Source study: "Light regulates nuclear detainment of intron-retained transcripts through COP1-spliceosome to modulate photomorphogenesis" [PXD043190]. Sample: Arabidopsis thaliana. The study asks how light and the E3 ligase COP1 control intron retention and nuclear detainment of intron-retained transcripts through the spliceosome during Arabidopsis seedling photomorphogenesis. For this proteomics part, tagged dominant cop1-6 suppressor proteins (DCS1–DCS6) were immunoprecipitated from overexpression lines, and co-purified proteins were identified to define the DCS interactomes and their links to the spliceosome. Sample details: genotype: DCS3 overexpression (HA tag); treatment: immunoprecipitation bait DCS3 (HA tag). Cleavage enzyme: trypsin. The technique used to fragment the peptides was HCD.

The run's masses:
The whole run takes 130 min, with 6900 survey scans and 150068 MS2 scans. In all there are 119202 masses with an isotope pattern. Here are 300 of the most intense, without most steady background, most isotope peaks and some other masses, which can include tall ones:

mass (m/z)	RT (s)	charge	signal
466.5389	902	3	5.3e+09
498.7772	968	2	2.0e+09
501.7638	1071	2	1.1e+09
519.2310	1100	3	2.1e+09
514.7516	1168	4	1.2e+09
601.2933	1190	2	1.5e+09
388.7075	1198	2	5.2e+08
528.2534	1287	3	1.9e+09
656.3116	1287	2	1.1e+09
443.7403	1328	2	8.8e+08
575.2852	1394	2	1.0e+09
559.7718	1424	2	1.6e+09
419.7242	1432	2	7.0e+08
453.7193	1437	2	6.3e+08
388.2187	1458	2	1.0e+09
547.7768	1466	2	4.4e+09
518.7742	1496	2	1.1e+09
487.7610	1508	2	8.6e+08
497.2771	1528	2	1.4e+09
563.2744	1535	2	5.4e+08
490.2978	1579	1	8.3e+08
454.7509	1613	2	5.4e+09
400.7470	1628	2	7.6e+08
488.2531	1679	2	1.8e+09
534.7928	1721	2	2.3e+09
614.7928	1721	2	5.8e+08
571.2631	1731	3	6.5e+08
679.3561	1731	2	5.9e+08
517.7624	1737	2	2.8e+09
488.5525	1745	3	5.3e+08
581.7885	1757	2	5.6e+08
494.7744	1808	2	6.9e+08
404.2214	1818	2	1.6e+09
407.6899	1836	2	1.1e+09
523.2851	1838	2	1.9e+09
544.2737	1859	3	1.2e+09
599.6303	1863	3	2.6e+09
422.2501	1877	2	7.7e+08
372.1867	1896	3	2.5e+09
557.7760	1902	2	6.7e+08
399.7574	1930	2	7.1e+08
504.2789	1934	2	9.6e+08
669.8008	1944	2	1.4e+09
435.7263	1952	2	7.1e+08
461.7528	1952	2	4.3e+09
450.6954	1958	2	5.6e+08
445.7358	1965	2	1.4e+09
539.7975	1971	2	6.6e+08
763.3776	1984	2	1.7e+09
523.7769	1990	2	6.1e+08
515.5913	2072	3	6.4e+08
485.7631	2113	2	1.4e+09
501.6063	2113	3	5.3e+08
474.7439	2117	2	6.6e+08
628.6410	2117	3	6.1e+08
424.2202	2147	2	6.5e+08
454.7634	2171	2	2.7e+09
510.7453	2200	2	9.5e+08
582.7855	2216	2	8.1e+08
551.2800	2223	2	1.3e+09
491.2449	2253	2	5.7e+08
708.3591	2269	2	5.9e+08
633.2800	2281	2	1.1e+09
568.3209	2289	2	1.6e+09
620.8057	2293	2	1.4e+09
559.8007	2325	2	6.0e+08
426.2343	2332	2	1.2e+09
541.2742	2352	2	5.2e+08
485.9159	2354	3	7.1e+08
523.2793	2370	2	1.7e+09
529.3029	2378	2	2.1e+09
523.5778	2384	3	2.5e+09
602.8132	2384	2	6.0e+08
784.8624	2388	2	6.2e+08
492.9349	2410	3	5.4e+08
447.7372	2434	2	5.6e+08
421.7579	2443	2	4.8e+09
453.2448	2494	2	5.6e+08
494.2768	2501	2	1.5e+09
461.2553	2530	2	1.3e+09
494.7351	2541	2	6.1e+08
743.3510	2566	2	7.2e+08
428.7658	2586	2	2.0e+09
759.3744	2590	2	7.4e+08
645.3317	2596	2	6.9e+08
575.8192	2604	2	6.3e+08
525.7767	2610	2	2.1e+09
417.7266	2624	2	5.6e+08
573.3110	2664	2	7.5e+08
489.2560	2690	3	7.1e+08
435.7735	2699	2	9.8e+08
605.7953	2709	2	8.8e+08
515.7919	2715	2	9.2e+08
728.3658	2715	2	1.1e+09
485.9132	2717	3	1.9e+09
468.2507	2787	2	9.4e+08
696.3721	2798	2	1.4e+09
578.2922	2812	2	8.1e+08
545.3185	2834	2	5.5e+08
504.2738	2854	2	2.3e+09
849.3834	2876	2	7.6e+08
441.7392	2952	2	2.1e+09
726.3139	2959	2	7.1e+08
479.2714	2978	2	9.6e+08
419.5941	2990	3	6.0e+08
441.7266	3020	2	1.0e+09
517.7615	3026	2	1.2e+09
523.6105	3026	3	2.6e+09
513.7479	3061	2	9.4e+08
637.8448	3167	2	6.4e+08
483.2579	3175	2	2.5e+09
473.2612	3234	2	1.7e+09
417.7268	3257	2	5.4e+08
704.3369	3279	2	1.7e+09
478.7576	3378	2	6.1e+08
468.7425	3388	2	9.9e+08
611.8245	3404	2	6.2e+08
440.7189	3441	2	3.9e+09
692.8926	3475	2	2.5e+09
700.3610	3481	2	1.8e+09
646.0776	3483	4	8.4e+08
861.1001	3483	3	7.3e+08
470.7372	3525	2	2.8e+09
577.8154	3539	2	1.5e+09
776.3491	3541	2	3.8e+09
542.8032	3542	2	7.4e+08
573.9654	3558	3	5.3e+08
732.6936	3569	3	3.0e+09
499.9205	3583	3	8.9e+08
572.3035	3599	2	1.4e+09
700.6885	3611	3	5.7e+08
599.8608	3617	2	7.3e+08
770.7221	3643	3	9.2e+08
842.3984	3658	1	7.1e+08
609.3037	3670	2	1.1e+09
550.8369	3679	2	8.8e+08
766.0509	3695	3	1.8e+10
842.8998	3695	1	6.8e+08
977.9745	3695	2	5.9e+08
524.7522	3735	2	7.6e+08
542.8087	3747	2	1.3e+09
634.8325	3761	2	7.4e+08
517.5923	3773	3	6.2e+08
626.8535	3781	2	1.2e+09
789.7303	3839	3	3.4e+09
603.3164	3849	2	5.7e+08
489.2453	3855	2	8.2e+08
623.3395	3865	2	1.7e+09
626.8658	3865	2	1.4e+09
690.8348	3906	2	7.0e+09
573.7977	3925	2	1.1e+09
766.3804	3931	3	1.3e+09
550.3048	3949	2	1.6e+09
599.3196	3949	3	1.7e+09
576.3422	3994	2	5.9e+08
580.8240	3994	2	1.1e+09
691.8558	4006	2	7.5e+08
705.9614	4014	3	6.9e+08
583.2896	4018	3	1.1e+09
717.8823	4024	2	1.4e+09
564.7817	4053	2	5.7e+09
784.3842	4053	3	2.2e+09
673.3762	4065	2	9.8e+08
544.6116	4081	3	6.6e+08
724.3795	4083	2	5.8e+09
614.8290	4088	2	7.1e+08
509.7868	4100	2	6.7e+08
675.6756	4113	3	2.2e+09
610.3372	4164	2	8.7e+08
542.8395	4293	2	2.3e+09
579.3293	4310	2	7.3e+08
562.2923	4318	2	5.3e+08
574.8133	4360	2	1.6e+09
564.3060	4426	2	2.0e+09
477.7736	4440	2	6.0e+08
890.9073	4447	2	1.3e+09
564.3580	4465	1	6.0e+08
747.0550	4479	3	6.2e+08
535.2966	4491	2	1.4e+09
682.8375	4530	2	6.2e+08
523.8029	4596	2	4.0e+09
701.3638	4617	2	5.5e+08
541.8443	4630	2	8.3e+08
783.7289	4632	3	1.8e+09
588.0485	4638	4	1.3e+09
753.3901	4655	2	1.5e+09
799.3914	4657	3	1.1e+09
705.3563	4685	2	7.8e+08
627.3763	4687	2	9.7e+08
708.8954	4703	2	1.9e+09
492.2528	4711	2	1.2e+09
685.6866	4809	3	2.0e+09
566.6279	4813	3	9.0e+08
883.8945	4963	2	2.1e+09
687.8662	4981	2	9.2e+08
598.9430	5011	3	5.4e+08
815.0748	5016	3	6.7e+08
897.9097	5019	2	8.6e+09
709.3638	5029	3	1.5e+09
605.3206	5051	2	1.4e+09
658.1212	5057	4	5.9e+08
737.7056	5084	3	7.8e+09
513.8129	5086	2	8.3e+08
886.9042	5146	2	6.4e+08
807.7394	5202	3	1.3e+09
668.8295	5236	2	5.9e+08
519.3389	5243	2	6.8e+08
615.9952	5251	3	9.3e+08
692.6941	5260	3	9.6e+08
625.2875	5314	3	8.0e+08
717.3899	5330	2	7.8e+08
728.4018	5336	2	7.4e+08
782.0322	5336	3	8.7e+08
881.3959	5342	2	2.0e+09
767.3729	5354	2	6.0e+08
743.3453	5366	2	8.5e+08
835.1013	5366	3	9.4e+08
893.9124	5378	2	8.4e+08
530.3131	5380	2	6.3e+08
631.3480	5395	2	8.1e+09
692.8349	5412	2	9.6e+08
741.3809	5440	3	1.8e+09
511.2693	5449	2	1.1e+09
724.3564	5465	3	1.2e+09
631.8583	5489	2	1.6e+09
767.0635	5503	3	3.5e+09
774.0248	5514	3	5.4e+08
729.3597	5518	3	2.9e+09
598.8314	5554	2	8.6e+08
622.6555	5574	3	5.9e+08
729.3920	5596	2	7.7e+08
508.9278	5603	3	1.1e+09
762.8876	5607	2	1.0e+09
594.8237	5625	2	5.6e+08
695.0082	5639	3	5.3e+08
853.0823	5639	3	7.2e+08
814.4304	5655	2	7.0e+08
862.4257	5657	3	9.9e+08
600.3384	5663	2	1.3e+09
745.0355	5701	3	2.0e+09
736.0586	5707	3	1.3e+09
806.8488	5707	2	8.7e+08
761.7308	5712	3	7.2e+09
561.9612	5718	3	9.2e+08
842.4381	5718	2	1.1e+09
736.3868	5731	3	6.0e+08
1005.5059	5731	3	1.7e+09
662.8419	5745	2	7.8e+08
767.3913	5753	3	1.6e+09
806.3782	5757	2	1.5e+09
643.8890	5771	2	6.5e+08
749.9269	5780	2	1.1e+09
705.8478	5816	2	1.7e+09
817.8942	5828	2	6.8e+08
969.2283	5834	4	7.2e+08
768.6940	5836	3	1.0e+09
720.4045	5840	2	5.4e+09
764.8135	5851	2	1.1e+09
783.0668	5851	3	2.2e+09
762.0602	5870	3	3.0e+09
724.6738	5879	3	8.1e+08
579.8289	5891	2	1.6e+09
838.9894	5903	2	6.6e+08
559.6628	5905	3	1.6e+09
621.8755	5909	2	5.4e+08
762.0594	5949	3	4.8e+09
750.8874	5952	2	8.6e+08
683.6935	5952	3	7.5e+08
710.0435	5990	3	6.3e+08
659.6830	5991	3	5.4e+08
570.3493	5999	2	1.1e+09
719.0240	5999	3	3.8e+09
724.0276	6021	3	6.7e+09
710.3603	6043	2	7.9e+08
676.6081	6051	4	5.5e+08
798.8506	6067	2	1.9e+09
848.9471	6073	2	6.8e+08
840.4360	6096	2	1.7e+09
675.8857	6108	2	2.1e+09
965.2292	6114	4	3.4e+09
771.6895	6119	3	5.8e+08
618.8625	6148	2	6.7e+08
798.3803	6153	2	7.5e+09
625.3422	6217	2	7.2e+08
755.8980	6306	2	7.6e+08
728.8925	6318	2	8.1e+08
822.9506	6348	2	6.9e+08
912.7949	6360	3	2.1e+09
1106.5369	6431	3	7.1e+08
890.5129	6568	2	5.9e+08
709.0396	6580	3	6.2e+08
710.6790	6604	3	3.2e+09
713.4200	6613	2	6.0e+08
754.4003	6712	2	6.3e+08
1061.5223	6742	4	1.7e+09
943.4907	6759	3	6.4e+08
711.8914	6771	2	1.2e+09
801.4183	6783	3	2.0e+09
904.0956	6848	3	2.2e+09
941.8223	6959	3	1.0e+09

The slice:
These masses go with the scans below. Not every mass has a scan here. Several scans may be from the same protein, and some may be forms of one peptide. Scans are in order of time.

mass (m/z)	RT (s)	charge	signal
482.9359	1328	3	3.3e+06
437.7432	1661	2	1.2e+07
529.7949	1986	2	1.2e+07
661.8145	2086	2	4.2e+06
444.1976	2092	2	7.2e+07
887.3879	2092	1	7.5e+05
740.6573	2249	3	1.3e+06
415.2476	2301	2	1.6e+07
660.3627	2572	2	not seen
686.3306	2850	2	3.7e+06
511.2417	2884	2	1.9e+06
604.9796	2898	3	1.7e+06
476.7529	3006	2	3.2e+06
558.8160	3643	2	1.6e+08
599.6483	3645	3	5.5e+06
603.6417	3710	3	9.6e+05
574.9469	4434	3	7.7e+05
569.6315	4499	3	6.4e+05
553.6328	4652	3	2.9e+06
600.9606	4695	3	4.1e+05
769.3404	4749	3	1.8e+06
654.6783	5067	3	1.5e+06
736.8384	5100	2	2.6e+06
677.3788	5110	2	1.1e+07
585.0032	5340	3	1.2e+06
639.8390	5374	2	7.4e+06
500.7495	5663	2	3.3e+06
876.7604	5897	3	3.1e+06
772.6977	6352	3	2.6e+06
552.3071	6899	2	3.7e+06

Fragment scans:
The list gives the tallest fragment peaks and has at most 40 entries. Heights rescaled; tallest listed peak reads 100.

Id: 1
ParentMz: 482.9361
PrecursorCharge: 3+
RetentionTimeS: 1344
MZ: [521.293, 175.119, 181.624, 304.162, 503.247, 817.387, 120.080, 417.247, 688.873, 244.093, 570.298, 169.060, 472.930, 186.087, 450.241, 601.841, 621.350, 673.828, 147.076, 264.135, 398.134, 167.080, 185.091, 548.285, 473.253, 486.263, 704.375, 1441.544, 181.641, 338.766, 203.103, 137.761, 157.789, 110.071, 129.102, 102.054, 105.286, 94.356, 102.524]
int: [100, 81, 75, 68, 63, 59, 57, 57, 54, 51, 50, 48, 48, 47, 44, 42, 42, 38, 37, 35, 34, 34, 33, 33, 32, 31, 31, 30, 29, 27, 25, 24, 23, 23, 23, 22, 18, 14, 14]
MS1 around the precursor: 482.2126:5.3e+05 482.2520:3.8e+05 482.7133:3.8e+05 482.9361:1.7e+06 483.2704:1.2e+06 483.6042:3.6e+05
Potential peptides: no reliable match

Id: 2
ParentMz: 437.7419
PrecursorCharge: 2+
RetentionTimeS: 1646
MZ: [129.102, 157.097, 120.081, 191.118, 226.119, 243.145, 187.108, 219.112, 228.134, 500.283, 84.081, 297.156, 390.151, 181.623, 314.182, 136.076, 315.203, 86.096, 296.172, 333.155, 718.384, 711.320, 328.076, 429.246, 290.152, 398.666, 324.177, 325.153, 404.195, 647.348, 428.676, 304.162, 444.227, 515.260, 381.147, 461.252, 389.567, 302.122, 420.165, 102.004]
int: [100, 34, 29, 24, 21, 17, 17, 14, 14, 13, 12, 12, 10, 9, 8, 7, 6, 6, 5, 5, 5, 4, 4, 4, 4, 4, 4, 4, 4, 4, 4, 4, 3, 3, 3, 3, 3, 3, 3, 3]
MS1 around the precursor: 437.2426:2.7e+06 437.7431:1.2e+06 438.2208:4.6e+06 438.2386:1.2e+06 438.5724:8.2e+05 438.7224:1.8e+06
Potential peptides:
1) GVAFANKPA | 0.99
Protein: Malate dehydrogenase, chloroplastic (At3g47520, Q9SN86)
Ions assigned: 84.08 [immonium K-NH3], 120.08 [immonium F], 129.10 [a2], 157.10 [b2], 187.11 [y2], 191.12 [AF-CO internal], 219.11 [AF internal], 228.13 [b3], 243.15 [NK internal], 290.15 [AFA internal], 314.18 [ANK internal], 315.20 [y3], 324.18 [y6++], 333.16 [FAN internal], 404.20 [AFAN internal], 429.25 [y4], 461.25 [FANK internal], 500.28 [y5], 647.35 [y6], 718.38 [y7]

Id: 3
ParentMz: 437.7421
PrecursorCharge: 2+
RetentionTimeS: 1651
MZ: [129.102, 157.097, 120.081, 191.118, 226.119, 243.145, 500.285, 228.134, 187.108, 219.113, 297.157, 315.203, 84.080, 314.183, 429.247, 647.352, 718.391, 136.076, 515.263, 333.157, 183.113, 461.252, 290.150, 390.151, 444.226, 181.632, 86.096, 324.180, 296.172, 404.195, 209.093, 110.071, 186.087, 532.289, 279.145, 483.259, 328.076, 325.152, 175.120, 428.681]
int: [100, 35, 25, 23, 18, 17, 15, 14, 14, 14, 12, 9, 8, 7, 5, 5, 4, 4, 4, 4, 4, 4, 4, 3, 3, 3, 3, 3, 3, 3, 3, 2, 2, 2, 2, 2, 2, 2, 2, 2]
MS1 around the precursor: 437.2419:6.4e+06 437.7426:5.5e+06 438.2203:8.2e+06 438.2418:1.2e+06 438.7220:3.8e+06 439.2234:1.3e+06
Same precursor as scan 2 and at about the same time. Shared peaks include that scan's b3, y2, y3, y4, y5, y6, y6++ and y7.
Potential peptides:
1) GVAFANKPA | 0.99
Protein: Malate dehydrogenase, chloroplastic (At3g47520, Q9SN86)
Ions assigned: 84.08 [immonium K-NH3], 120.08 [immonium F], 129.10 [a2], 157.10 [b2], 186.09 [AN internal], 187.11 [y2], 191.12 [AF-CO internal], 219.11 [AF internal], 228.13 [b3], 243.15 [NK internal], 290.15 [AFA internal], 314.18 [ANK internal], 315.20 [y3], 324.18 [y6++], 333.16 [FAN internal], 404.20 [AFAN internal], 429.25 [y4], 461.25 [FANK internal], 483.26 [y5-NH3], 500.29 [y5], 647.35 [y6], 718.39 [y7]

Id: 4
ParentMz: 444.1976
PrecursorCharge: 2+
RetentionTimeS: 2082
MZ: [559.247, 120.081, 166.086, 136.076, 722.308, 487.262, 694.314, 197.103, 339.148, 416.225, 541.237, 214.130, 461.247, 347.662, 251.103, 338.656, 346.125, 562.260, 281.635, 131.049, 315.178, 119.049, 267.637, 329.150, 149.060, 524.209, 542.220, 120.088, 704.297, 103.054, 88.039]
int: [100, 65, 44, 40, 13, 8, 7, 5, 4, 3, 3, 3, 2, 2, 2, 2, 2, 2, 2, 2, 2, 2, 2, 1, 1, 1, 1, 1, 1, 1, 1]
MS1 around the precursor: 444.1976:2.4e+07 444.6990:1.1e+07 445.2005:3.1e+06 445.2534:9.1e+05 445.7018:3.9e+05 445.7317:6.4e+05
Potential peptides:
1) GRTEDYF | 0.90
Protein: Photosystem I subunit O (PSAO, Q949Q5)
Ions assigned: 88.04 [immonium D], 120.08 [immonium F], 136.08 [immonium Y], 166.09 [y1], 197.10 [b2-NH3], 214.13 [b2], 315.18 [b3], 329.15 [y2], 346.13 [TED internal], 541.24 [b5-H2O], 542.22 [b5-NH3], 559.25 [b5], 694.31 [a6], 704.30 [b6-H2O], 722.31 [b6]

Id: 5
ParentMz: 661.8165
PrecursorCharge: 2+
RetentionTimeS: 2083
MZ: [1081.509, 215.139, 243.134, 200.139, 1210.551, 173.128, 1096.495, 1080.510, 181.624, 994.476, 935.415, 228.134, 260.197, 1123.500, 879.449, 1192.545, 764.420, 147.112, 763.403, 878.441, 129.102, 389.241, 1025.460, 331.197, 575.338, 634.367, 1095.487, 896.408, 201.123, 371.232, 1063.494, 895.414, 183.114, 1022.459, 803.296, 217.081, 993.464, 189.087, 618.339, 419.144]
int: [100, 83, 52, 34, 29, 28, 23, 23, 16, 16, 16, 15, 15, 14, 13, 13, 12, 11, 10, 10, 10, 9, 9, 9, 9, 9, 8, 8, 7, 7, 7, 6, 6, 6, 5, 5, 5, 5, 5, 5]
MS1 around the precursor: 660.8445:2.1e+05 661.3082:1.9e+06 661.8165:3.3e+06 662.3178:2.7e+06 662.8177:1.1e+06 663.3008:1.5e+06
Potential peptides:
1) IESDDTSSVEIK | 0.99
Protein: Molybdopterin synthase sulfur carrier subunit (AT9943_LOCUS15170, A0A7G2EWZ4)
Ions assigned: 129.10 [y1-H2O], 147.11 [y1], 215.14 [a2], 243.13 [b2], 260.20 [y2], 371.23 [y3-H2O], 389.24 [y3], 575.34 [y5], 878.44 [y8], 993.46 [y9], 1063.49 [y10-NH3], 1080.51 [y10], 1192.55 [y11-NH3]

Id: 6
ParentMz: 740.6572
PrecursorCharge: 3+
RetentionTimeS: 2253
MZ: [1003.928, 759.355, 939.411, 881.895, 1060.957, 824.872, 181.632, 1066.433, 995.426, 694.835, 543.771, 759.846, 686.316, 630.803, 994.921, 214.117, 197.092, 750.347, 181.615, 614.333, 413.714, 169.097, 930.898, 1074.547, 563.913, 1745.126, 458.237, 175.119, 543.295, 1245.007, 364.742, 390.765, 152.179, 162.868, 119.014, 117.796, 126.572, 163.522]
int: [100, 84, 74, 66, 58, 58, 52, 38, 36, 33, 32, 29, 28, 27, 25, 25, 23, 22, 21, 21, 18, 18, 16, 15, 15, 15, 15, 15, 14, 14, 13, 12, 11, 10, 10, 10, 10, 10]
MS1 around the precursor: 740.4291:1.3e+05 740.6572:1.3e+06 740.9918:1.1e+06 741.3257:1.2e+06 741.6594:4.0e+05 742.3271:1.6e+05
Potential peptides:
1) VNEDNMEQSSPYPDRPGER | 0.99
Protein: Zinc finger CCCH domain-containing protein 26 (ZFN2, O48772)
Ions assigned: 175.12 [y1], 197.09 [b2-NH3], 214.12 [b2], 413.71 [y7++], 458.24 [y4], 543.77 [y9++], 614.33 [y5], 630.80 [y11++], 686.32 [y12-NH3++], 694.84 [y12++], 750.35 [y13-H2O++], 759.36 [y13++], 824.87 [y14++], 881.90 [y15++], 930.90 [y16-NH3++], 939.41 [y16++], 994.92 [y17-H2O++], 995.43 [y17-NH3++], 1003.93 [y17++], 1060.96 [y18++]

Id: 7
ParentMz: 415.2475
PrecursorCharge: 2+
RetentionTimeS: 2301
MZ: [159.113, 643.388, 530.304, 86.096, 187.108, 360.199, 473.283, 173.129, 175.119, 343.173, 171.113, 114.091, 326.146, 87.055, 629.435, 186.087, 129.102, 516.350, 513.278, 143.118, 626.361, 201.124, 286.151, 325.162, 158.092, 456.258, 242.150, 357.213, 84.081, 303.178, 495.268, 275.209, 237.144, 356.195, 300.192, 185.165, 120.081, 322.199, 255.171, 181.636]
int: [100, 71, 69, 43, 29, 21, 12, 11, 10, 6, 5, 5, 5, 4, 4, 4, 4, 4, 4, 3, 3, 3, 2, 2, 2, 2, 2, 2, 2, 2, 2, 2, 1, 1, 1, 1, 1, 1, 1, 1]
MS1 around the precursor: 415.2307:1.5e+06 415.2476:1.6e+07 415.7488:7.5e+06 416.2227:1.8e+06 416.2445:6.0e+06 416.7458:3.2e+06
Potential peptides:
1) VSIGNALR | 0.60
Protein: Uncharacterized protein (At2g15660, Q6RF57), if the peptide is right
Ions assigned: 86.10 [immonium L/I], 87.06 [immonium N], 143.12 [IG-CO internal], 158.09 [y1-NH3], 159.11 [a2], 171.11 [IG internal], 173.13 [SI-CO internal], 175.12 [y1], 186.09 [NA internal], 187.11 [b2], 201.12 [SI internal], 237.14 [y4++], 300.19 [b3], 322.20 [y6++], 356.20 [IGNA internal], 357.21 [b4], 456.26 [y4-NH3], 473.28 [y4], 513.28 [y5-NH3], 530.30 [y5], 626.36 [y6-NH3], 643.39 [y6]

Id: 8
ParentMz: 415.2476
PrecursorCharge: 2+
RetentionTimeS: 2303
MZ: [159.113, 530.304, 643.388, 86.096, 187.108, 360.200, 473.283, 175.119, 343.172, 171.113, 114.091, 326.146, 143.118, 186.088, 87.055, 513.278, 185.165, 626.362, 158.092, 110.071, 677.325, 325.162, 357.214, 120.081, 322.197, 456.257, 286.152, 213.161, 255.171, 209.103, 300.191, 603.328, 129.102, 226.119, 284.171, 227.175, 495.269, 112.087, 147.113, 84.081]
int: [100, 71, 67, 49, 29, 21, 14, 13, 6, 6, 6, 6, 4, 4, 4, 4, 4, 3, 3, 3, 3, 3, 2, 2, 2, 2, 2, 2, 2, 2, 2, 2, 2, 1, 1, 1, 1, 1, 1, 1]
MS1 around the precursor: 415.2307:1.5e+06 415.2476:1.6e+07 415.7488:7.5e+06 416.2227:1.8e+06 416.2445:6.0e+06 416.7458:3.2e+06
Potential peptides:
1) VSIGNALR | 0.65
Protein: Uncharacterized protein (At2g15660, Q6RF57), if the peptide is right
Ions assigned: 86.10 [immonium L/I], 87.06 [immonium N], 112.09 [immonium R-NH3], 143.12 [IG-CO internal], 158.09 [y1-NH3], 159.11 [a2], 171.11 [IG internal], 175.12 [y1], 186.09 [NA internal], 187.11 [b2], 300.19 [b3], 322.20 [y6++], 357.21 [b4], 456.26 [y4-NH3], 473.28 [y4], 513.28 [y5-NH3], 530.30 [y5], 626.36 [y6-NH3], 643.39 [y6]

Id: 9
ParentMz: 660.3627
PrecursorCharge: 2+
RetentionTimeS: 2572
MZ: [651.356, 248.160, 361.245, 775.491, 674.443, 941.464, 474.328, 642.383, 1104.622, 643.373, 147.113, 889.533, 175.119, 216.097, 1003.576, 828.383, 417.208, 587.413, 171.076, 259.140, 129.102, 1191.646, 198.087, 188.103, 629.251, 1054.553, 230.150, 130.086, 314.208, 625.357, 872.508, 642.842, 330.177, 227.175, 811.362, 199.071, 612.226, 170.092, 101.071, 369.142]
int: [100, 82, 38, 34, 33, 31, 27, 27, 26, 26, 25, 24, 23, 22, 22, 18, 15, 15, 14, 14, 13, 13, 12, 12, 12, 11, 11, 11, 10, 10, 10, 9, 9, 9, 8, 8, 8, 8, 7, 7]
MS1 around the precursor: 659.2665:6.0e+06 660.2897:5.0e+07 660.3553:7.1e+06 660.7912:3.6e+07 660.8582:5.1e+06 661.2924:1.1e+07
Potential peptides:
1) QSTNNTSLLITK | 0.99
Protein: Pyruvate dehydrogenase E1 component subunit alpha (AT9943_LOCUS7, A0A7G2DRX4)
Ions assigned: 101.07 [a1], 129.10 [y1-H2O], 130.09 [y1-NH3], 147.11 [y1], 188.10 [a2], 198.09 [b2-H2O], 199.07 [b2-NH3], 216.10 [b2], 227.18 [LL internal], 230.15 [y2-H2O], 248.16 [y2], 314.21 [SLL internal], 361.25 [y3], 474.33 [y4], 587.41 [y5], 629.25 [b6-NH3], 651.36 [prec-H2O++], 674.44 [y6], 775.49 [y7], 828.38 [b8-H2O], 872.51 [y8-NH3], 889.53 [y8], 941.46 [b9-H2O], 1003.58 [y9], 1054.55 [b10-H2O], 1104.62 [y10], 1191.65 [y11]

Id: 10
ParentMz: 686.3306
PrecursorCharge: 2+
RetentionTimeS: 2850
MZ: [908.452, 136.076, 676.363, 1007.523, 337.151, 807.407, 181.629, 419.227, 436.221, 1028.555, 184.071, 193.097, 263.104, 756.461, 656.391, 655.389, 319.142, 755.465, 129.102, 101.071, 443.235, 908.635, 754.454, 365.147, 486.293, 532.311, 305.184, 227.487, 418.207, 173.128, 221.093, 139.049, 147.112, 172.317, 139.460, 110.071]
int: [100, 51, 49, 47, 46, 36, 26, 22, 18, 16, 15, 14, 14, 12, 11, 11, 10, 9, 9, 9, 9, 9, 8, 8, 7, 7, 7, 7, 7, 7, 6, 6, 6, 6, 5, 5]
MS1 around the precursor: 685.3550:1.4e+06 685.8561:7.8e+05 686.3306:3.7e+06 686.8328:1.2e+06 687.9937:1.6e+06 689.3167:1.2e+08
Potential peptides:
1) GSGYVTMGSINSAK | 0.99
Protein: Pyruvate dehydrogenase E1 component subunit alpha (AT9943_LOCUS7, A0A7G2DRX4)
Ions assigned: 129.10 [y1-H2O], 136.08 [immonium Y], 147.11 [y1], 184.07 [b3-H2O], 193.10 [GY-CO internal], 221.09 [GY internal], 305.18 [y3], 337.15 [a4], 365.15 [b4], 419.23 [y4], 532.31 [y5], 676.36 [y7], 807.41 [y8], 908.45 [y9], 1007.52 [y10]

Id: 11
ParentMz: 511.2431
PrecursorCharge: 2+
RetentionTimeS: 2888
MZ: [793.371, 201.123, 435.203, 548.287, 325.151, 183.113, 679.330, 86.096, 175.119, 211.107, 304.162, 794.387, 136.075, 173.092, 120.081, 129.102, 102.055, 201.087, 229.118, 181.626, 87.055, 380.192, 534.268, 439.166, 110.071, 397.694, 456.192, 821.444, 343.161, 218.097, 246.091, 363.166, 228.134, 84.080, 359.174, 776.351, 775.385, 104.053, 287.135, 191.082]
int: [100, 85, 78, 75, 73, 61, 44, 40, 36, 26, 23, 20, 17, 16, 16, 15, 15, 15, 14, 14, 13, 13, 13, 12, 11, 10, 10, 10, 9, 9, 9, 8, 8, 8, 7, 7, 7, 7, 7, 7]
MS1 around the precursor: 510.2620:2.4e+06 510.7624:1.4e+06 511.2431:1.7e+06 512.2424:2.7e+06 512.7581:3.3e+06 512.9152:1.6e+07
Potential peptides:
1) EVNMLMER | 0.99
Protein: Uncharacterized protein At5g50100, chloroplastic (At5g50100, Q8W485)
Ions assigned: 86.10 [immonium L/I], 87.06 [immonium N], 102.06 [a1], 104.05 [immonium M], 175.12 [y1], 201.12 [a2], 211.11 [b2-H2O], 218.10 [NM-CO internal], 229.12 [b2], 246.09 [NM internal], 287.14 [y2-NH3], 304.16 [y2], 325.15 [b3-H2O], 343.16 [b3], 359.17 [NML internal], 435.20 [y3], 456.19 [b4-H2O], 548.29 [y4], 679.33 [y5], 776.35 [y6-NH3], 793.37 [y6]

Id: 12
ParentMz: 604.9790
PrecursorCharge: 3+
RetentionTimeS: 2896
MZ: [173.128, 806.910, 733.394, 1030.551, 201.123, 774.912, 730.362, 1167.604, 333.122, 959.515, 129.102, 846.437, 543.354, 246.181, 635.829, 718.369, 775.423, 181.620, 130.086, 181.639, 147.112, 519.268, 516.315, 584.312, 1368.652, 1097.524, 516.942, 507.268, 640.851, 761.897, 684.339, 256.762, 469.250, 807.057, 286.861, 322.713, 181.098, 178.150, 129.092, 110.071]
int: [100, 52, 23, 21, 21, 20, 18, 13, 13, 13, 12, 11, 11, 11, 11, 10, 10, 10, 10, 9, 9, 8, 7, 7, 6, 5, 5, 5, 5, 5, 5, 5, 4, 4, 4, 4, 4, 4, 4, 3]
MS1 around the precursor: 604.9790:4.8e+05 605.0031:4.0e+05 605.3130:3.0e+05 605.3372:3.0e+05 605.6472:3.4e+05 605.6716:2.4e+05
Potential peptides:
1) TVM(ox)GQIHAIQSDGNVVK | 0.99
Protein: Uncharacterized protein At5g50100, chloroplastic (At5g50100, Q8W485)
Ions assigned: 110.07 [immonium H], 129.10 [y1-H2O], 130.09 [y1-NH3], 147.11 [y1], 173.13 [y3++], 201.12 [b2], 246.18 [y2], 333.12 [M(ox)GQ internal], 507.27 [y10-NH3++], 516.32 [y5], 584.31 [y11++], 640.85 [y12++], 718.37 [y7], 733.39 [y14++], 774.91 [y15-CH4SO++], 806.91 [y15++], 846.44 [y8], 959.52 [y9], 1030.55 [y10], 1167.60 [y11]

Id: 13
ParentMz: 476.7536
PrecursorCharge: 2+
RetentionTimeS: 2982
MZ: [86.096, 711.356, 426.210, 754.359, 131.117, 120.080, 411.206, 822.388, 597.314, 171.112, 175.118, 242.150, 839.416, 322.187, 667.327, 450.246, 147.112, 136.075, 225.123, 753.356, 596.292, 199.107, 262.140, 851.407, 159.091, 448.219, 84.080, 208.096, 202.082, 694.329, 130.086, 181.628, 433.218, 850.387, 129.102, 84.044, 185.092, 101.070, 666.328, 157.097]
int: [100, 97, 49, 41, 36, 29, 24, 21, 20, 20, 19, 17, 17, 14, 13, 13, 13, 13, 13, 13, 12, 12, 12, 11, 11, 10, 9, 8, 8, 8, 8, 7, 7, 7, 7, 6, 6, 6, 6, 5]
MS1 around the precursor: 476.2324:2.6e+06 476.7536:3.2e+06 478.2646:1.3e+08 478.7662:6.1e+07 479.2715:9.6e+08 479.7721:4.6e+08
Potential peptides:
1) LQNFQFR | 0.99
Protein: Molybdopterin synthase sulfur carrier subunit (AT9943_LOCUS15170, A0A7G2EWZ4)
Ions assigned: 84.04 [immonium Q-NH3], 86.10 [immonium L/I], 101.07 [immonium Q], 120.08 [immonium F], 175.12 [y1], 225.12 [b2-NH3], 242.15 [b2], 322.19 [y2], 433.22 [y3-NH3], 450.25 [y3], 597.31 [y4], 694.33 [y5-NH3], 711.36 [y5], 822.39 [y6-NH3], 839.42 [y6]

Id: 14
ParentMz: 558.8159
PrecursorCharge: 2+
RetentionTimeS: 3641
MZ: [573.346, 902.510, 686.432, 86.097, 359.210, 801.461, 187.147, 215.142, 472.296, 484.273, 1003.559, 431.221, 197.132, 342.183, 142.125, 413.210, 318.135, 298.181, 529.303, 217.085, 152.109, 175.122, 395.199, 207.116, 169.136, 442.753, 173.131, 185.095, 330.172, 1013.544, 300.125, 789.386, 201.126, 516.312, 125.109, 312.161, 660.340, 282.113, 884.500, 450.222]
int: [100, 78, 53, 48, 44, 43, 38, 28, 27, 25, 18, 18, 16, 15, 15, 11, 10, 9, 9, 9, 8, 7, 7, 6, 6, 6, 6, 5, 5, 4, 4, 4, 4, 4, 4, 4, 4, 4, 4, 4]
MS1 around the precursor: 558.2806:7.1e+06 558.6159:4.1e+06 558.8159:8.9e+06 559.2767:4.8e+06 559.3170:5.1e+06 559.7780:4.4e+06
Potential peptides: unidentified

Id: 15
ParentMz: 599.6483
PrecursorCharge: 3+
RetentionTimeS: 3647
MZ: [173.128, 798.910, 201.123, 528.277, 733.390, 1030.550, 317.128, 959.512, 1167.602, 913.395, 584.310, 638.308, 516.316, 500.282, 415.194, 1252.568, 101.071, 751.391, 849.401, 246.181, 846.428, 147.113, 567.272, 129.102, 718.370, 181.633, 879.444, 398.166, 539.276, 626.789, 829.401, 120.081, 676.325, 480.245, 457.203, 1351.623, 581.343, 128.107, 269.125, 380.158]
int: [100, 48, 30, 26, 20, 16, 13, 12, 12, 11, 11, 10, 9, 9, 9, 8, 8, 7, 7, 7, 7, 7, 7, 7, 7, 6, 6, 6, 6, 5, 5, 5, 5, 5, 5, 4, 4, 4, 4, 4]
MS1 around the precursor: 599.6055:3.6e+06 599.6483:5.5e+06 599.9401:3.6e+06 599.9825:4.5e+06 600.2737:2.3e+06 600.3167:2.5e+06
Relative to scan 12, the neutral mass is about 15.99 Da lighter. Recurring here: scan 12's y5, y7, y8, y9, y10, y11, y11++ and y14++. Moved by the same mass, divided by the ion's charge: scan 12's y15++ to 798.91.
Potential peptides:
1) TVMGQIHAIQSDGNVVK | 0.99
Protein: Uncharacterized protein At5g50100, chloroplastic (At5g50100, Q8W485)
Ions assigned: 101.07 [immonium Q], 129.10 [y1-H2O], 147.11 [y1], 173.13 [y3++], 201.12 [b2], 246.18 [y2], 317.13 [MGQ internal], 516.32 [y5], 584.31 [y11++], 718.37 [y7], 733.39 [y14++], 798.91 [y15++], 829.40 [y8-NH3], 846.43 [y8], 959.51 [y9], 1030.55 [y10], 1167.60 [y11]

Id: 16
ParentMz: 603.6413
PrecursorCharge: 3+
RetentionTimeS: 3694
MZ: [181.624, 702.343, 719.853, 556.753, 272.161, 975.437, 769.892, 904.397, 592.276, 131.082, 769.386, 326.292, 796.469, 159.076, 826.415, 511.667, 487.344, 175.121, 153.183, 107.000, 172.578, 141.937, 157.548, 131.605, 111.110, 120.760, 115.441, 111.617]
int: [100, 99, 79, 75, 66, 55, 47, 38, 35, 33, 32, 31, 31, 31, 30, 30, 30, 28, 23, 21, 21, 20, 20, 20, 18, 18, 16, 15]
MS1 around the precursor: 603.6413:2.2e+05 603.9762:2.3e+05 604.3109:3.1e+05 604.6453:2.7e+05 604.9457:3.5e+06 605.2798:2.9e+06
Potential peptides:
1) SALVALAAHASDPTEAER | 0.99
Protein: NADPH--cytochrome P450 reductase 2 (ATR2, Q9SUM3)
Ions assigned: 131.08 [a2], 159.08 [b2], 175.12 [y1], 272.16 [b3], 556.75 [y10++], 592.28 [y11++], 702.34 [y6], 719.85 [y14++], 769.39 [y15++], 769.89 [y15++ isotope], 904.40 [y8], 975.44 [y9]

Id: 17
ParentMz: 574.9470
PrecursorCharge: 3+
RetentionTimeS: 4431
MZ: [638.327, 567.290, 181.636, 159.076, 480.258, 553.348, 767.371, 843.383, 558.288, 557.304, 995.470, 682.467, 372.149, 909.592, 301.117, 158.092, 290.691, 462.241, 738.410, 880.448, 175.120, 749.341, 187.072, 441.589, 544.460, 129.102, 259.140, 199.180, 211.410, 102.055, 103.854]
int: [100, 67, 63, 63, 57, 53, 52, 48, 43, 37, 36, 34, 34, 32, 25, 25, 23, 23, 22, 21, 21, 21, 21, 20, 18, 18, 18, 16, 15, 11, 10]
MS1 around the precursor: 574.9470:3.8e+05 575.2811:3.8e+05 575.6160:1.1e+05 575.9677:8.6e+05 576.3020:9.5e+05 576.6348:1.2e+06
Potential peptides:
1) DANALDKDLEASGFTR | 0.99
Protein: Serine/threonine-protein kinase RIO2 (AT9943_LOCUS13319, A0A7G2EQ83)
Ions assigned: 102.06 [immonium E], 158.09 [y1-NH3], 159.08 [a2], 175.12 [y1], 187.07 [b2], 259.14 [y2-NH3], 301.12 [b3], 372.15 [b4], 462.24 [y4-H2O], 480.26 [y4], 567.29 [y5], 638.33 [y6], 767.37 [y7], 843.38 [b8], 880.45 [y8], 995.47 [y9]

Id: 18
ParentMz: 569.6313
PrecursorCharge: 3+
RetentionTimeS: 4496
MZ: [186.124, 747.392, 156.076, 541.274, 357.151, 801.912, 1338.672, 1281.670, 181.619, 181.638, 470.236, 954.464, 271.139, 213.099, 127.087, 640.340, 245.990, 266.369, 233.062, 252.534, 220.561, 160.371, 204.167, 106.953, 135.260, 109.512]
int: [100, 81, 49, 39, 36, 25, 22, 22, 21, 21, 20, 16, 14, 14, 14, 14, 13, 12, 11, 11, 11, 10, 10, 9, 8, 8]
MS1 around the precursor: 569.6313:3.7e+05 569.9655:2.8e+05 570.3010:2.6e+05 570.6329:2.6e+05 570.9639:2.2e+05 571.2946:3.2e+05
Potential peptides:
1) NVGLDRPSDLVALSGGH | 0.99
Protein: Peroxidase 34 (PER34, Q9SMU8) (or a close relative)
Ions assigned: 156.08 [y1], 186.12 [a2], 213.10 [y2], 271.14 [b3], 357.15 [y4], 470.24 [y5], 541.27 [y6], 640.34 [y7], 747.39 [y15++], 954.46 [b9]

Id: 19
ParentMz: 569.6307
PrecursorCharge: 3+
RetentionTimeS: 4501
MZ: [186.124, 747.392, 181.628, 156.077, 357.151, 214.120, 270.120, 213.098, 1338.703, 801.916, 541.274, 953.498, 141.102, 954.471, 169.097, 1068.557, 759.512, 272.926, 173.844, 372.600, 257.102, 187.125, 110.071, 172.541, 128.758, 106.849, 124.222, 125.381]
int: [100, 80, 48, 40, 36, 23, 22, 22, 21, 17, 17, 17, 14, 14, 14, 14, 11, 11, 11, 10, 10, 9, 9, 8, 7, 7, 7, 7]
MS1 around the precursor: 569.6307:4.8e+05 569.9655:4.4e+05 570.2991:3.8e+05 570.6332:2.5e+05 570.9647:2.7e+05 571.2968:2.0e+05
Same precursor as scan 18 and at about the same time. The peaks in common include scan 18's b9, y1, y2, y4, y6 and y15++.
Potential peptides:
1) NVGLDRPSDLVALSGGH | 0.90
Protein: Peroxidase 34 (PER34, Q9SMU8) (or a close relative)
Ions assigned: 110.07 [immonium H], 156.08 [y1], 186.12 [a2], 187.13 [a2 isotope], 213.10 [y2], 214.12 [b2], 270.12 [y3], 357.15 [y4], 541.27 [y6], 747.39 [y15++], 954.47 [b9]

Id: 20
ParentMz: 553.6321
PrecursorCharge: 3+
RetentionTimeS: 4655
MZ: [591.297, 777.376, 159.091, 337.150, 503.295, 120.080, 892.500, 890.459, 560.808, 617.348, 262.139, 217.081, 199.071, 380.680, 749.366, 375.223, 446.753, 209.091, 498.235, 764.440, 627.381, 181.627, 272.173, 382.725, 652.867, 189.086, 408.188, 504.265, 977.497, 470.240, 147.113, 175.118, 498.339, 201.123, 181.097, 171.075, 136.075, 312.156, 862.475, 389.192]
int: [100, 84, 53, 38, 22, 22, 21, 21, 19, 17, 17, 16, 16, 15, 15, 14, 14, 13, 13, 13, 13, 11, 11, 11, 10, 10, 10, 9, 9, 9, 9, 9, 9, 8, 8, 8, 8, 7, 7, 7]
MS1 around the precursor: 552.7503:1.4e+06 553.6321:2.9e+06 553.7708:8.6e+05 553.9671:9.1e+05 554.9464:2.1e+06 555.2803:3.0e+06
Potential peptides:
1) EPQALDIGAHEILPR | 0.99
Protein: TPR3 (At1g04190, A0A178WLS7)
Ions assigned: 175.12 [y1], 209.09 [b2-H2O], 272.17 [y2], 337.15 [b3-H2O], 382.73 [y6++], 408.19 [b4-H2O], 446.75 [y8++], 498.34 [y4], 503.30 [y9++], 560.81 [y10++], 617.35 [y11++], 627.38 [y5], 652.87 [y12++], 764.44 [y6], 892.50 [y8]
Probably co-isolated: ESLWSELDK [z=2] - 147.11 [y1], 217.08 [b2], 262.14 [y2], 375.22 [y3], 504.27 [y4], 591.30 [y5], 777.38 [y6], 890.46 [y7], 977.50 [y8]

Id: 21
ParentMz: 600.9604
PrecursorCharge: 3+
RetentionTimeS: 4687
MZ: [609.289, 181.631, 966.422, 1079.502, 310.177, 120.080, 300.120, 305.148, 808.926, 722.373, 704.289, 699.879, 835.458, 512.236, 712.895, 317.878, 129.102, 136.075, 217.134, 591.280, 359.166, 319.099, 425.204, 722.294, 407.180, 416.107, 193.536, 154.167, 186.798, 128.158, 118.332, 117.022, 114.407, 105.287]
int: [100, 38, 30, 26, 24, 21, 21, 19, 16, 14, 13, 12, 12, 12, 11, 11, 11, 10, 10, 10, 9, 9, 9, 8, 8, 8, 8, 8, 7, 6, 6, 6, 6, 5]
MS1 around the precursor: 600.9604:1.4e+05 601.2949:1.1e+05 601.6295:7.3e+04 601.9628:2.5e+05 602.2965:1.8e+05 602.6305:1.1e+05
Potential peptides:
1) YKDEADPFLIPSDYK | 0.99
Protein: hypothetical protein (At3g04470, A0A384KM82)
Ions assigned: 120.08 [immonium F], 129.10 [y1-H2O], 136.08 [immonium Y], 300.12 [PSD internal], 305.15 [y5++], 310.18 [y2], 425.20 [y3], 512.24 [y4], 591.28 [y5-H2O], 609.29 [y5], 704.29 [b6-H2O], 722.29 [b6], 722.37 [y6], 835.46 [y7], 966.42 [b8], 1079.50 [b9]

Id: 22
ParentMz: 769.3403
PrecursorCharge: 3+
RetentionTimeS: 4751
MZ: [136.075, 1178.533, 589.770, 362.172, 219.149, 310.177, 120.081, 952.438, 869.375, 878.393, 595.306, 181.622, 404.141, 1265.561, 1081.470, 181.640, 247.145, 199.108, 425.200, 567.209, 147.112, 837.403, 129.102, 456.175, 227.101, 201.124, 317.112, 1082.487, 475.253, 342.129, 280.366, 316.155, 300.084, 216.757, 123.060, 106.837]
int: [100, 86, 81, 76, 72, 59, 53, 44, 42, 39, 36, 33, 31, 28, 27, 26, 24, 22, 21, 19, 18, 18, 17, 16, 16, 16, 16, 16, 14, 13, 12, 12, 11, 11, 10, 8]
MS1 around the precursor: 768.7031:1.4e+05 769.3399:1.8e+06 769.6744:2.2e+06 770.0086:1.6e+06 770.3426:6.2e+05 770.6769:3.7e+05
Potential peptides:
1) FVDISSNDYSPEDNQGLDYK | 0.99
Protein: Uncharacterized protein At5g50100, chloroplastic (At5g50100, Q8W485)
Ions assigned: 120.08 [immonium F], 129.10 [y1-H2O], 136.08 [immonium Y], 147.11 [y1], 199.11 [PE-CO internal], 201.12 [IS internal], 219.15 [a2], 227.10 [PE internal], 247.15 [b2], 310.18 [y2], 342.13 [PED internal], 362.17 [b3], 404.14 [SSND internal], 425.20 [y3], 456.18 [PEDN internal], 475.25 [b4], 589.77 [y10++], 595.31 [y5], 837.40 [y7], 878.39 [b8], 952.44 [y8], 1081.47 [y9], 1178.53 [y10], 1265.56 [y11]

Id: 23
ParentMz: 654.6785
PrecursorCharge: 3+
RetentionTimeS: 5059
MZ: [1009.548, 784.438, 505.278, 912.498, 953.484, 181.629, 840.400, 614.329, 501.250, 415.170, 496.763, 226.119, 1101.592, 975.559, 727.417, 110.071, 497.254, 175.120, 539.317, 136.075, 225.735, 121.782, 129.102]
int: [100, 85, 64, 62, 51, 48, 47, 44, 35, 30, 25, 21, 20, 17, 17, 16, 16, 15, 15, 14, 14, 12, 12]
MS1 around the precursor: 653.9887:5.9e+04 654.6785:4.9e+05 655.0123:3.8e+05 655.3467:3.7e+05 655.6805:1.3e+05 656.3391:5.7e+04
Potential peptides:
1) YNHPLTNLPQGIIYYR | 0.99
Protein: Zinc finger CCCH domain-containing protein 26 (ZFN2, O48772)
Ions assigned: 110.07 [immonium H], 136.08 [immonium Y], 175.12 [y1], 226.12 [PQ internal], 415.17 [b3], 496.76 [y8-NH3++], 501.25 [y3], 505.28 [y8++], 539.32 [PLTNL internal], 614.33 [y4], 727.42 [y5], 784.44 [y6], 840.40 [b7], 912.50 [y7], 953.48 [b8], 1009.55 [y8]

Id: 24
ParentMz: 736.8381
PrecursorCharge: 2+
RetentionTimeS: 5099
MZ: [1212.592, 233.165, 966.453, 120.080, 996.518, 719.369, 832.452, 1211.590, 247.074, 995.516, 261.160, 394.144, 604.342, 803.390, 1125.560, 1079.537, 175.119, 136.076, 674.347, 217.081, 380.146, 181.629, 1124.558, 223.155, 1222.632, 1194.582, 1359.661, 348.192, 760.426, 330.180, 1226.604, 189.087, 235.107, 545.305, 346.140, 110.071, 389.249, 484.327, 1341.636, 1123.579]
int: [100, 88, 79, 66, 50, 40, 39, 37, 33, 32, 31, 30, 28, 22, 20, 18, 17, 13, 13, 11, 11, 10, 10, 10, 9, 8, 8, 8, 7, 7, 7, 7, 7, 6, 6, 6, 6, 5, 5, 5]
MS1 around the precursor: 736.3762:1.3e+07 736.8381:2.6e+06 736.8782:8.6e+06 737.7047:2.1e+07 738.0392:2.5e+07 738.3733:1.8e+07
Potential peptides:
1) MDFIYEEELQR | 0.99
Protein: NADPH--cytochrome P450 reductase 2 (ATR2, Q9SUM3)
Ions assigned: 120.08 [immonium F], 136.08 [immonium Y], 175.12 [y1], 247.07 [b2], 394.14 [b3], 545.31 [y4], 674.35 [y5], 803.39 [y6], 966.45 [y7], 1079.54 [y8], 1226.60 [y9], 1341.64 [y10]
Probably co-isolated: LFSEYLDNTTIR [z=2] - 261.16 [b2], 348.19 [b3], 389.25 [y3], 604.34 [y5], 719.37 [y6], 832.45 [y7], 995.52 [y8], 1124.56 [y9], 1211.59 [y10]

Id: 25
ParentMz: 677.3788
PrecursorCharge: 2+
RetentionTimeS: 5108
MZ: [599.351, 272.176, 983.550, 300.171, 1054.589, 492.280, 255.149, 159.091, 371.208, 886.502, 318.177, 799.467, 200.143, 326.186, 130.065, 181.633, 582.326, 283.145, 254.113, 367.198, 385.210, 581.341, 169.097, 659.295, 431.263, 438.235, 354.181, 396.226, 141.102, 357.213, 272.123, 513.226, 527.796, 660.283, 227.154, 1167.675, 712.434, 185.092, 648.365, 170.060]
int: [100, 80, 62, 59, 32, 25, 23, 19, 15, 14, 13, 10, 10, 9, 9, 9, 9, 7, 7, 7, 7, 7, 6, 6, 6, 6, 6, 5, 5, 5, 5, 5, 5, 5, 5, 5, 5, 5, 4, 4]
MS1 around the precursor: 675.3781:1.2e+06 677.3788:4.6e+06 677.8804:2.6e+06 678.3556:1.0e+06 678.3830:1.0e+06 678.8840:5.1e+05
Potential peptides:
1) WLAPSSIPAINGK | 0.99
Protein: Photosystem I subunit O (PSAO, Q949Q5)
Ions assigned: 141.10 [AP-CO internal], 159.09 [immonium W], 169.10 [AP internal], 185.09 [PS internal], 254.11 [PSS-H2O internal], 272.12 [PSS internal], 272.18 [a2], 300.17 [b2], 318.18 [y3], 371.21 [b3], 385.21 [PSSI internal], 396.23 [PAIN internal], 431.26 [y4], 492.28 [y10++], 527.80 [y11++], 582.33 [y6-NH3], 599.35 [y6], 712.43 [y7], 799.47 [y8], 886.50 [y9], 983.55 [y10], 1054.59 [y11], 1167.68 [y12]

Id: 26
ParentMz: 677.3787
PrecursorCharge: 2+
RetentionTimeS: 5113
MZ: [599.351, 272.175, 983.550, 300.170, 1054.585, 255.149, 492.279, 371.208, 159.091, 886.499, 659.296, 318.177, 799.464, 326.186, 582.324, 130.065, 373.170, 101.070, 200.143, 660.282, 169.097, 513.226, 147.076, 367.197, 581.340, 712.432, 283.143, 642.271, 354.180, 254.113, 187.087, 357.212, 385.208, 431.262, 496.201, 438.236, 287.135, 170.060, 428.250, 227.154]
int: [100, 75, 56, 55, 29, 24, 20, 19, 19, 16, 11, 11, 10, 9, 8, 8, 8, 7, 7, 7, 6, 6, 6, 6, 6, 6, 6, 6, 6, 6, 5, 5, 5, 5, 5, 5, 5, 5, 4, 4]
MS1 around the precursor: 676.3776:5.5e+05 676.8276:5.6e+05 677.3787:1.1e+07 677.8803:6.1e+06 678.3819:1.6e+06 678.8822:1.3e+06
Same precursor as scan 25 and at about the same time. The peaks in common include scan 25's y4, y6, y7, y8, y9, y10, y10++ and y11.
Potential peptides:
1) WLAPSSIPAINGK | 0.99
Protein: Photosystem I subunit O (PSAO, Q949Q5)
Ions assigned: 159.09 [immonium W], 169.10 [AP internal], 272.18 [a2], 300.17 [b2], 318.18 [y3], 371.21 [b3], 385.21 [PSSI internal], 431.26 [y4], 492.28 [y10++], 582.32 [y6-NH3], 599.35 [y6], 712.43 [y7], 799.46 [y8], 886.50 [y9], 983.55 [y10], 1054.59 [y11]

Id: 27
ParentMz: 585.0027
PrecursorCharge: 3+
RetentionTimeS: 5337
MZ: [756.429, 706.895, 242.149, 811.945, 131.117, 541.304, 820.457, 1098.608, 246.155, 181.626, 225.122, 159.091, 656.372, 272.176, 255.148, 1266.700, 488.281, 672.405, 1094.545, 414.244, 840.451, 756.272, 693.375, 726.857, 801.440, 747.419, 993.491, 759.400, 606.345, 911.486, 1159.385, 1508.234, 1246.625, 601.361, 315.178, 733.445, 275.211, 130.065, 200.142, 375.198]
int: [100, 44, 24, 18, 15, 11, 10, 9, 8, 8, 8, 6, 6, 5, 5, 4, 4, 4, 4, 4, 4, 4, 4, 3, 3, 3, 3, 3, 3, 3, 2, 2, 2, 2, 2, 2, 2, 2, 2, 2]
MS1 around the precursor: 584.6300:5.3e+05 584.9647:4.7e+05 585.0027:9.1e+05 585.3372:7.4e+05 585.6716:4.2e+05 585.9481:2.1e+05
Potential peptides:
1) LQVTGRPSIEAILEAR | 0.99
Protein: Uncharacterized protein At5g50100, chloroplastic (At5g50100, Q8W485)
Ions assigned: 225.12 [b2-NH3], 242.15 [b2], 246.16 [y2], 315.18 [TGR internal], 375.20 [y3], 414.24 [VTGR internal], 488.28 [y4], 541.30 [b10++], 601.36 [y5], 656.37 [y12++], 672.41 [y6], 706.90 [y13++], 747.42 [y14-H2O++], 756.43 [y14++], 801.44 [y7], 811.95 [y15-NH3++], 820.46 [y15++], 1098.61 [y10]

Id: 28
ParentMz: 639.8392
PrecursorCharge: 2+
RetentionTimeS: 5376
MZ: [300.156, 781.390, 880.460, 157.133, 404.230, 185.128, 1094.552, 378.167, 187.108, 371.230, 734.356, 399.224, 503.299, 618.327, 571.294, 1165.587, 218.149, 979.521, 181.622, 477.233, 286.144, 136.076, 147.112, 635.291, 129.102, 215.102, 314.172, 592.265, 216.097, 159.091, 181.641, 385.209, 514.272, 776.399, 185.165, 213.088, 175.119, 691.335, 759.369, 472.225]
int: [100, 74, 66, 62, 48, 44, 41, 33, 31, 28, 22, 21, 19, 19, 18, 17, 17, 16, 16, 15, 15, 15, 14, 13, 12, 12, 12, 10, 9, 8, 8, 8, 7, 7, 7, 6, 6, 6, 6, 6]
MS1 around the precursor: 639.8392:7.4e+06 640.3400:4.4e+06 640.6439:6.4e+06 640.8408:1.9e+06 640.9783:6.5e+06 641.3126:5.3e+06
Potential peptides:
1) LADVVYDVWAK | 0.99
Protein: Uncharacterized protein At5g50100, chloroplastic (At5g50100, Q8W485)
Ions assigned: 129.10 [y1-H2O], 136.08 [immonium Y], 147.11 [y1], 157.13 [a2], 159.09 [immonium W], 185.13 [b2], 187.11 [DV-CO internal], 215.10 [DV internal], 218.15 [y2], 300.16 [b3], 314.17 [DVV internal], 371.23 [a4], 378.17 [VYD internal], 385.21 [ADVV internal], 399.22 [b4], 404.23 [y3], 477.23 [DVVY internal], 503.30 [y4], 618.33 [y5], 781.39 [y6], 880.46 [y7], 979.52 [y8], 1094.55 [y9], 1165.59 [y10]

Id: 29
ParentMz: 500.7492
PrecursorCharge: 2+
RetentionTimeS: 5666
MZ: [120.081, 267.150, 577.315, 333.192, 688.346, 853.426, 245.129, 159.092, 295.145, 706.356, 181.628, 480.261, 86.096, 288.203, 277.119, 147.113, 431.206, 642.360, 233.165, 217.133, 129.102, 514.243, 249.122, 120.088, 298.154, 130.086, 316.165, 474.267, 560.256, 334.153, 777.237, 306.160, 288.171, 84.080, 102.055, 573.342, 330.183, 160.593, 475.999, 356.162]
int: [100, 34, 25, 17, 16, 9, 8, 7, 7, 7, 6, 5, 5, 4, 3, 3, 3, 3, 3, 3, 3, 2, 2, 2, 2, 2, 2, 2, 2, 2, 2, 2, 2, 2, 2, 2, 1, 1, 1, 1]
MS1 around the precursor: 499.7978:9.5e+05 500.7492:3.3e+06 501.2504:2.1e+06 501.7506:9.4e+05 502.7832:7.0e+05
Potential peptides:
1) FFEPFWK | 0.99
Protein: CRAL-TRIO domain-containing protein (C24_LOCUS17361, A0A5S9XRC2)
Ions assigned: 84.08 [immonium K-NH3], 102.06 [immonium E], 120.08 [immonium F], 129.10 [y1-H2O], 130.09 [y1-NH3], 147.11 [y1], 159.09 [immonium W], 217.13 [PF-CO internal], 245.13 [PF internal], 249.12 [FE-CO internal], 267.15 [a2], 277.12 [FE internal], 295.15 [b2], 306.16 [FW-CO internal], 316.17 [y2-NH3], 333.19 [y2], 334.15 [FW internal], 431.21 [PFW internal], 480.26 [y3], 577.32 [y4], 688.35 [y5-H2O], 706.36 [y5], 853.43 [y6]

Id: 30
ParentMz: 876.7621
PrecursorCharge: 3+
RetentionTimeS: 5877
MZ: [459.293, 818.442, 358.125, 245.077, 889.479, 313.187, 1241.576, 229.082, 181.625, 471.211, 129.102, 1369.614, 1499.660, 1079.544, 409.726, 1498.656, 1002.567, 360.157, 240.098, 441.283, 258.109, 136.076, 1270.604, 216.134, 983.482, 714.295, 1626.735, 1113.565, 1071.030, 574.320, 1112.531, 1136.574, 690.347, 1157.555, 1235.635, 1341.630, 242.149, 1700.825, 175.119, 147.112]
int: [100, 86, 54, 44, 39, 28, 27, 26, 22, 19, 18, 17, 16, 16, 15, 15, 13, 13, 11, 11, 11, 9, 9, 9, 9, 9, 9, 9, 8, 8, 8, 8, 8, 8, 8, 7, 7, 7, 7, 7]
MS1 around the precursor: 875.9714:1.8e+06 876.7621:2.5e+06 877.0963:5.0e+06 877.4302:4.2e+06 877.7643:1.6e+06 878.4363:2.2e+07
Potential peptides:
1) (ac)-ADEINEIREEQEQLAPFDPSKK | 0.99
Protein: Eukaryotic translation initiation factor 2 subunit beta (EIF2B, Q41969)
Ions assigned: 129.10 [y1-H2O], 147.11 [y1], 181.63 [y3++], 216.13 [SK internal], 229.08 [b2], 240.10 [EQ-H2O internal], 242.15 [QL internal], 245.08 [DE internal], 258.11 [EQ internal], 313.19 [QLA internal], 358.13 [b3], 360.16 [PFD internal], 409.73 [y7++], 441.28 [y4-H2O], 459.29 [y4], 471.21 [b4], 574.32 [y5], 714.30 [b6], 818.44 [y7], 889.48 [y8], 983.48 [b8], 1002.57 [y9], 1071.03 [y18-NH3++], 1079.54 [y18++], 1112.53 [b9], 1241.58 [b10], 1341.63 [a11], 1369.61 [b11], 1498.66 [b12], 1499.66 [b12 isotope], 1626.74 [b13]

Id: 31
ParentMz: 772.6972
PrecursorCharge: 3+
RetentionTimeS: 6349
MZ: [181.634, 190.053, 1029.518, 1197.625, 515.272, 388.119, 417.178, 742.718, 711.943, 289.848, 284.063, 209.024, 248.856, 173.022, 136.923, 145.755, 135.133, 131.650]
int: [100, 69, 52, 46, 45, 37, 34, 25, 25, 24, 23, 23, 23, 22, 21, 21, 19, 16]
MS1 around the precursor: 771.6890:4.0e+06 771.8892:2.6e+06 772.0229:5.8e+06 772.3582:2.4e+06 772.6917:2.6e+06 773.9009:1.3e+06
Potential peptides:
1) (ac)-M(ox)ESLPSPFGDPAPNLSNSELR | 0.60
Protein: Uncharacterized protein (AXX17_At2g15340, A0A178VVV6), if the peptide is right
Ions assigned: 190.05 [b1], 388.12 [b3-H2O], 417.18 [PFGD internal], 515.27 [y9++], 1029.52 [y9], 1197.63 [y11]

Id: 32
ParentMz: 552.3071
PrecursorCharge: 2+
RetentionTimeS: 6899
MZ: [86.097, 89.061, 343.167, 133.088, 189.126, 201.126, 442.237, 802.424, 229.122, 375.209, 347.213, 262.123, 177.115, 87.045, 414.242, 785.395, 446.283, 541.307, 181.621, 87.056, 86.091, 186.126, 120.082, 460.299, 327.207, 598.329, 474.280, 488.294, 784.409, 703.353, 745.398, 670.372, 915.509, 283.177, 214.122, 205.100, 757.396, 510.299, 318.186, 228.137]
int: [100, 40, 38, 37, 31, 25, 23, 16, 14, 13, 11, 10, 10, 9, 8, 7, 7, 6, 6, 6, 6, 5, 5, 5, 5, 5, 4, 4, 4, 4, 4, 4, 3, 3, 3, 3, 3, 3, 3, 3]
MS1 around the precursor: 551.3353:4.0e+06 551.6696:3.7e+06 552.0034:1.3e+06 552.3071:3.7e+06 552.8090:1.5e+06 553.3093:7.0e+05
Potential peptides:
1) DLNVVGFGLIG | 0.99
Protein: Photosystem I subunit O (PSAO, Q949Q5)
Ions assigned: 86.10 [immonium L/I], 87.06 [immonium N], 120.08 [immonium F], 186.13 [NV-CO internal], 189.13 [y2], 201.13 [a2], 205.10 [GF internal], 214.12 [NV internal], 228.14 [LN internal], 229.12 [b2], 262.12 [GFG internal], 318.19 [FGL internal], 327.21 [LNV internal], 343.17 [b3], 375.21 [GFGL internal], 414.24 [a4], 442.24 [b4], 541.31 [b5], 598.33 [b6], 745.40 [b7], 784.41 [b8-H2O], 785.40 [b8-NH3], 802.42 [b8], 915.51 [b9]

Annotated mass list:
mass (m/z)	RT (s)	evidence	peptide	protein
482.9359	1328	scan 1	unassigned	-
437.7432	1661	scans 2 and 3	GVAFANKPA	At3g47520
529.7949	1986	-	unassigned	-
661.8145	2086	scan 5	IESDDTSSVEIK	Molybdopterin synthase sulfur carrier subunit (A0A7G2EWZ4)
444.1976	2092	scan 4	GRTEDYF	PSAO
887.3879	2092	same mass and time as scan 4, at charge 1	GRTEDYF	PSAO
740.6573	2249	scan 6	VNEDNMEQSSPYPDRPGER	ZFN2
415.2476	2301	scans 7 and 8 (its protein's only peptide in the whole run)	VSIGNALR (uncertain)	Uncharacterized protein (Q6RF57), if the peptide is right (rests on one peptide)
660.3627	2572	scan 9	QSTNNTSLLITK	Pyruvate dehydrogenase E1 component subunit alpha (A0A7G2DRX4)
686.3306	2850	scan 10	GSGYVTMGSINSAK	Pyruvate dehydrogenase E1 component subunit alpha (A0A7G2DRX4)
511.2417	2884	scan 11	EVNMLMER	At5g50100
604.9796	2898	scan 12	TVM(ox)GQIHAIQSDGNVVK	At5g50100
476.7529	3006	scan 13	LQNFQFR	Molybdopterin synthase sulfur carrier subunit (A0A7G2EWZ4)
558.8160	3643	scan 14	unassigned	-
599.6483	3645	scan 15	TVMGQIHAIQSDGNVVK	At5g50100
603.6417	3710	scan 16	SALVALAAHASDPTEAER	ATR2
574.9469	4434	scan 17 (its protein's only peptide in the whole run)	DANALDKDLEASGFTR	Serine/threonine-protein kinase RIO2 (A0A7G2EQ83) (rests on one peptide)
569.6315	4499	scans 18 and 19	NVGLDRPSDLVALSGGH	PER34 (or a close relative)
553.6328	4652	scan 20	EPQALDIGAHEILPR	TPR3 (A0A178WLS7)
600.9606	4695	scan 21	YKDEADPFLIPSDYK	hypothetical protein (A0A384KM82)
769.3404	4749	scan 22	FVDISSNDYSPEDNQGLDYK	At5g50100
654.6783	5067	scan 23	YNHPLTNLPQGIIYYR	ZFN2
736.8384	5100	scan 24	MDFIYEEELQR	ATR2
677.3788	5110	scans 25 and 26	WLAPSSIPAINGK	PSAO
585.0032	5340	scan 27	LQVTGRPSIEAILEAR	At5g50100
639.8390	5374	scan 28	LADVVYDVWAK	At5g50100
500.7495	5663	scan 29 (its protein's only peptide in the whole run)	FFEPFWK	CRAL-TRIO domain-containing protein (A0A5S9XRC2) (rests on one peptide)
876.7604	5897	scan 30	(ac)-ADEINEIREEQEQLAPFDPSKK	EIF2B
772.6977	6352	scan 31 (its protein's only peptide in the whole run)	(ac)-M(ox)ESLPSPFGDPAPNLSNSELR (uncertain)	Uncharacterized protein (A0A178VVV6), if the peptide is right (rests on one peptide)
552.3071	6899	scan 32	DLNVVGFGLIG	PSAO

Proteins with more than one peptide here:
- Scans 4, 25, 26 and 32: 3 peptides of Photosystem I subunit O (PSAO, Q949Q5). These scans cover residues 60-83 and 134-140 of its 140 residues.
- Scans 5 and 13: 2 peptides of Molybdopterin synthase sulfur carrier subunit (AT9943_LOCUS15170, A0A7G2EWZ4). These scans cover residues 241-247 and 295-306 of its 383 residues.
- Scans 6 and 23: 2 peptides of Zinc finger CCCH domain-containing protein 26 (ZFN2, O48772). These scans cover residues 30-48 and 67-82 of its 453 residues.
- Scans 9 and 10: 2 peptides of Pyruvate dehydrogenase E1 component subunit alpha (AT9943_LOCUS7, A0A7G2DRX4). These scans cover residues 180-191 and 692-705 of its 835 residues.
- Scans 11, 12, 15, 22, 27 and 28: 5 peptides of Uncharacterized protein At5g50100, chloroplastic (At5g50100, Q8W485). These scans cover residues 89-96, 105-141, 170-180 and 183-198 of its 214 residues.
- Scans 16 and 24: 2 peptides of NADPH--cytochrome P450 reductase 2 (ATR2, Q9SUM3). These scans cover residues 420-437 and 606-616 of its 711 residues.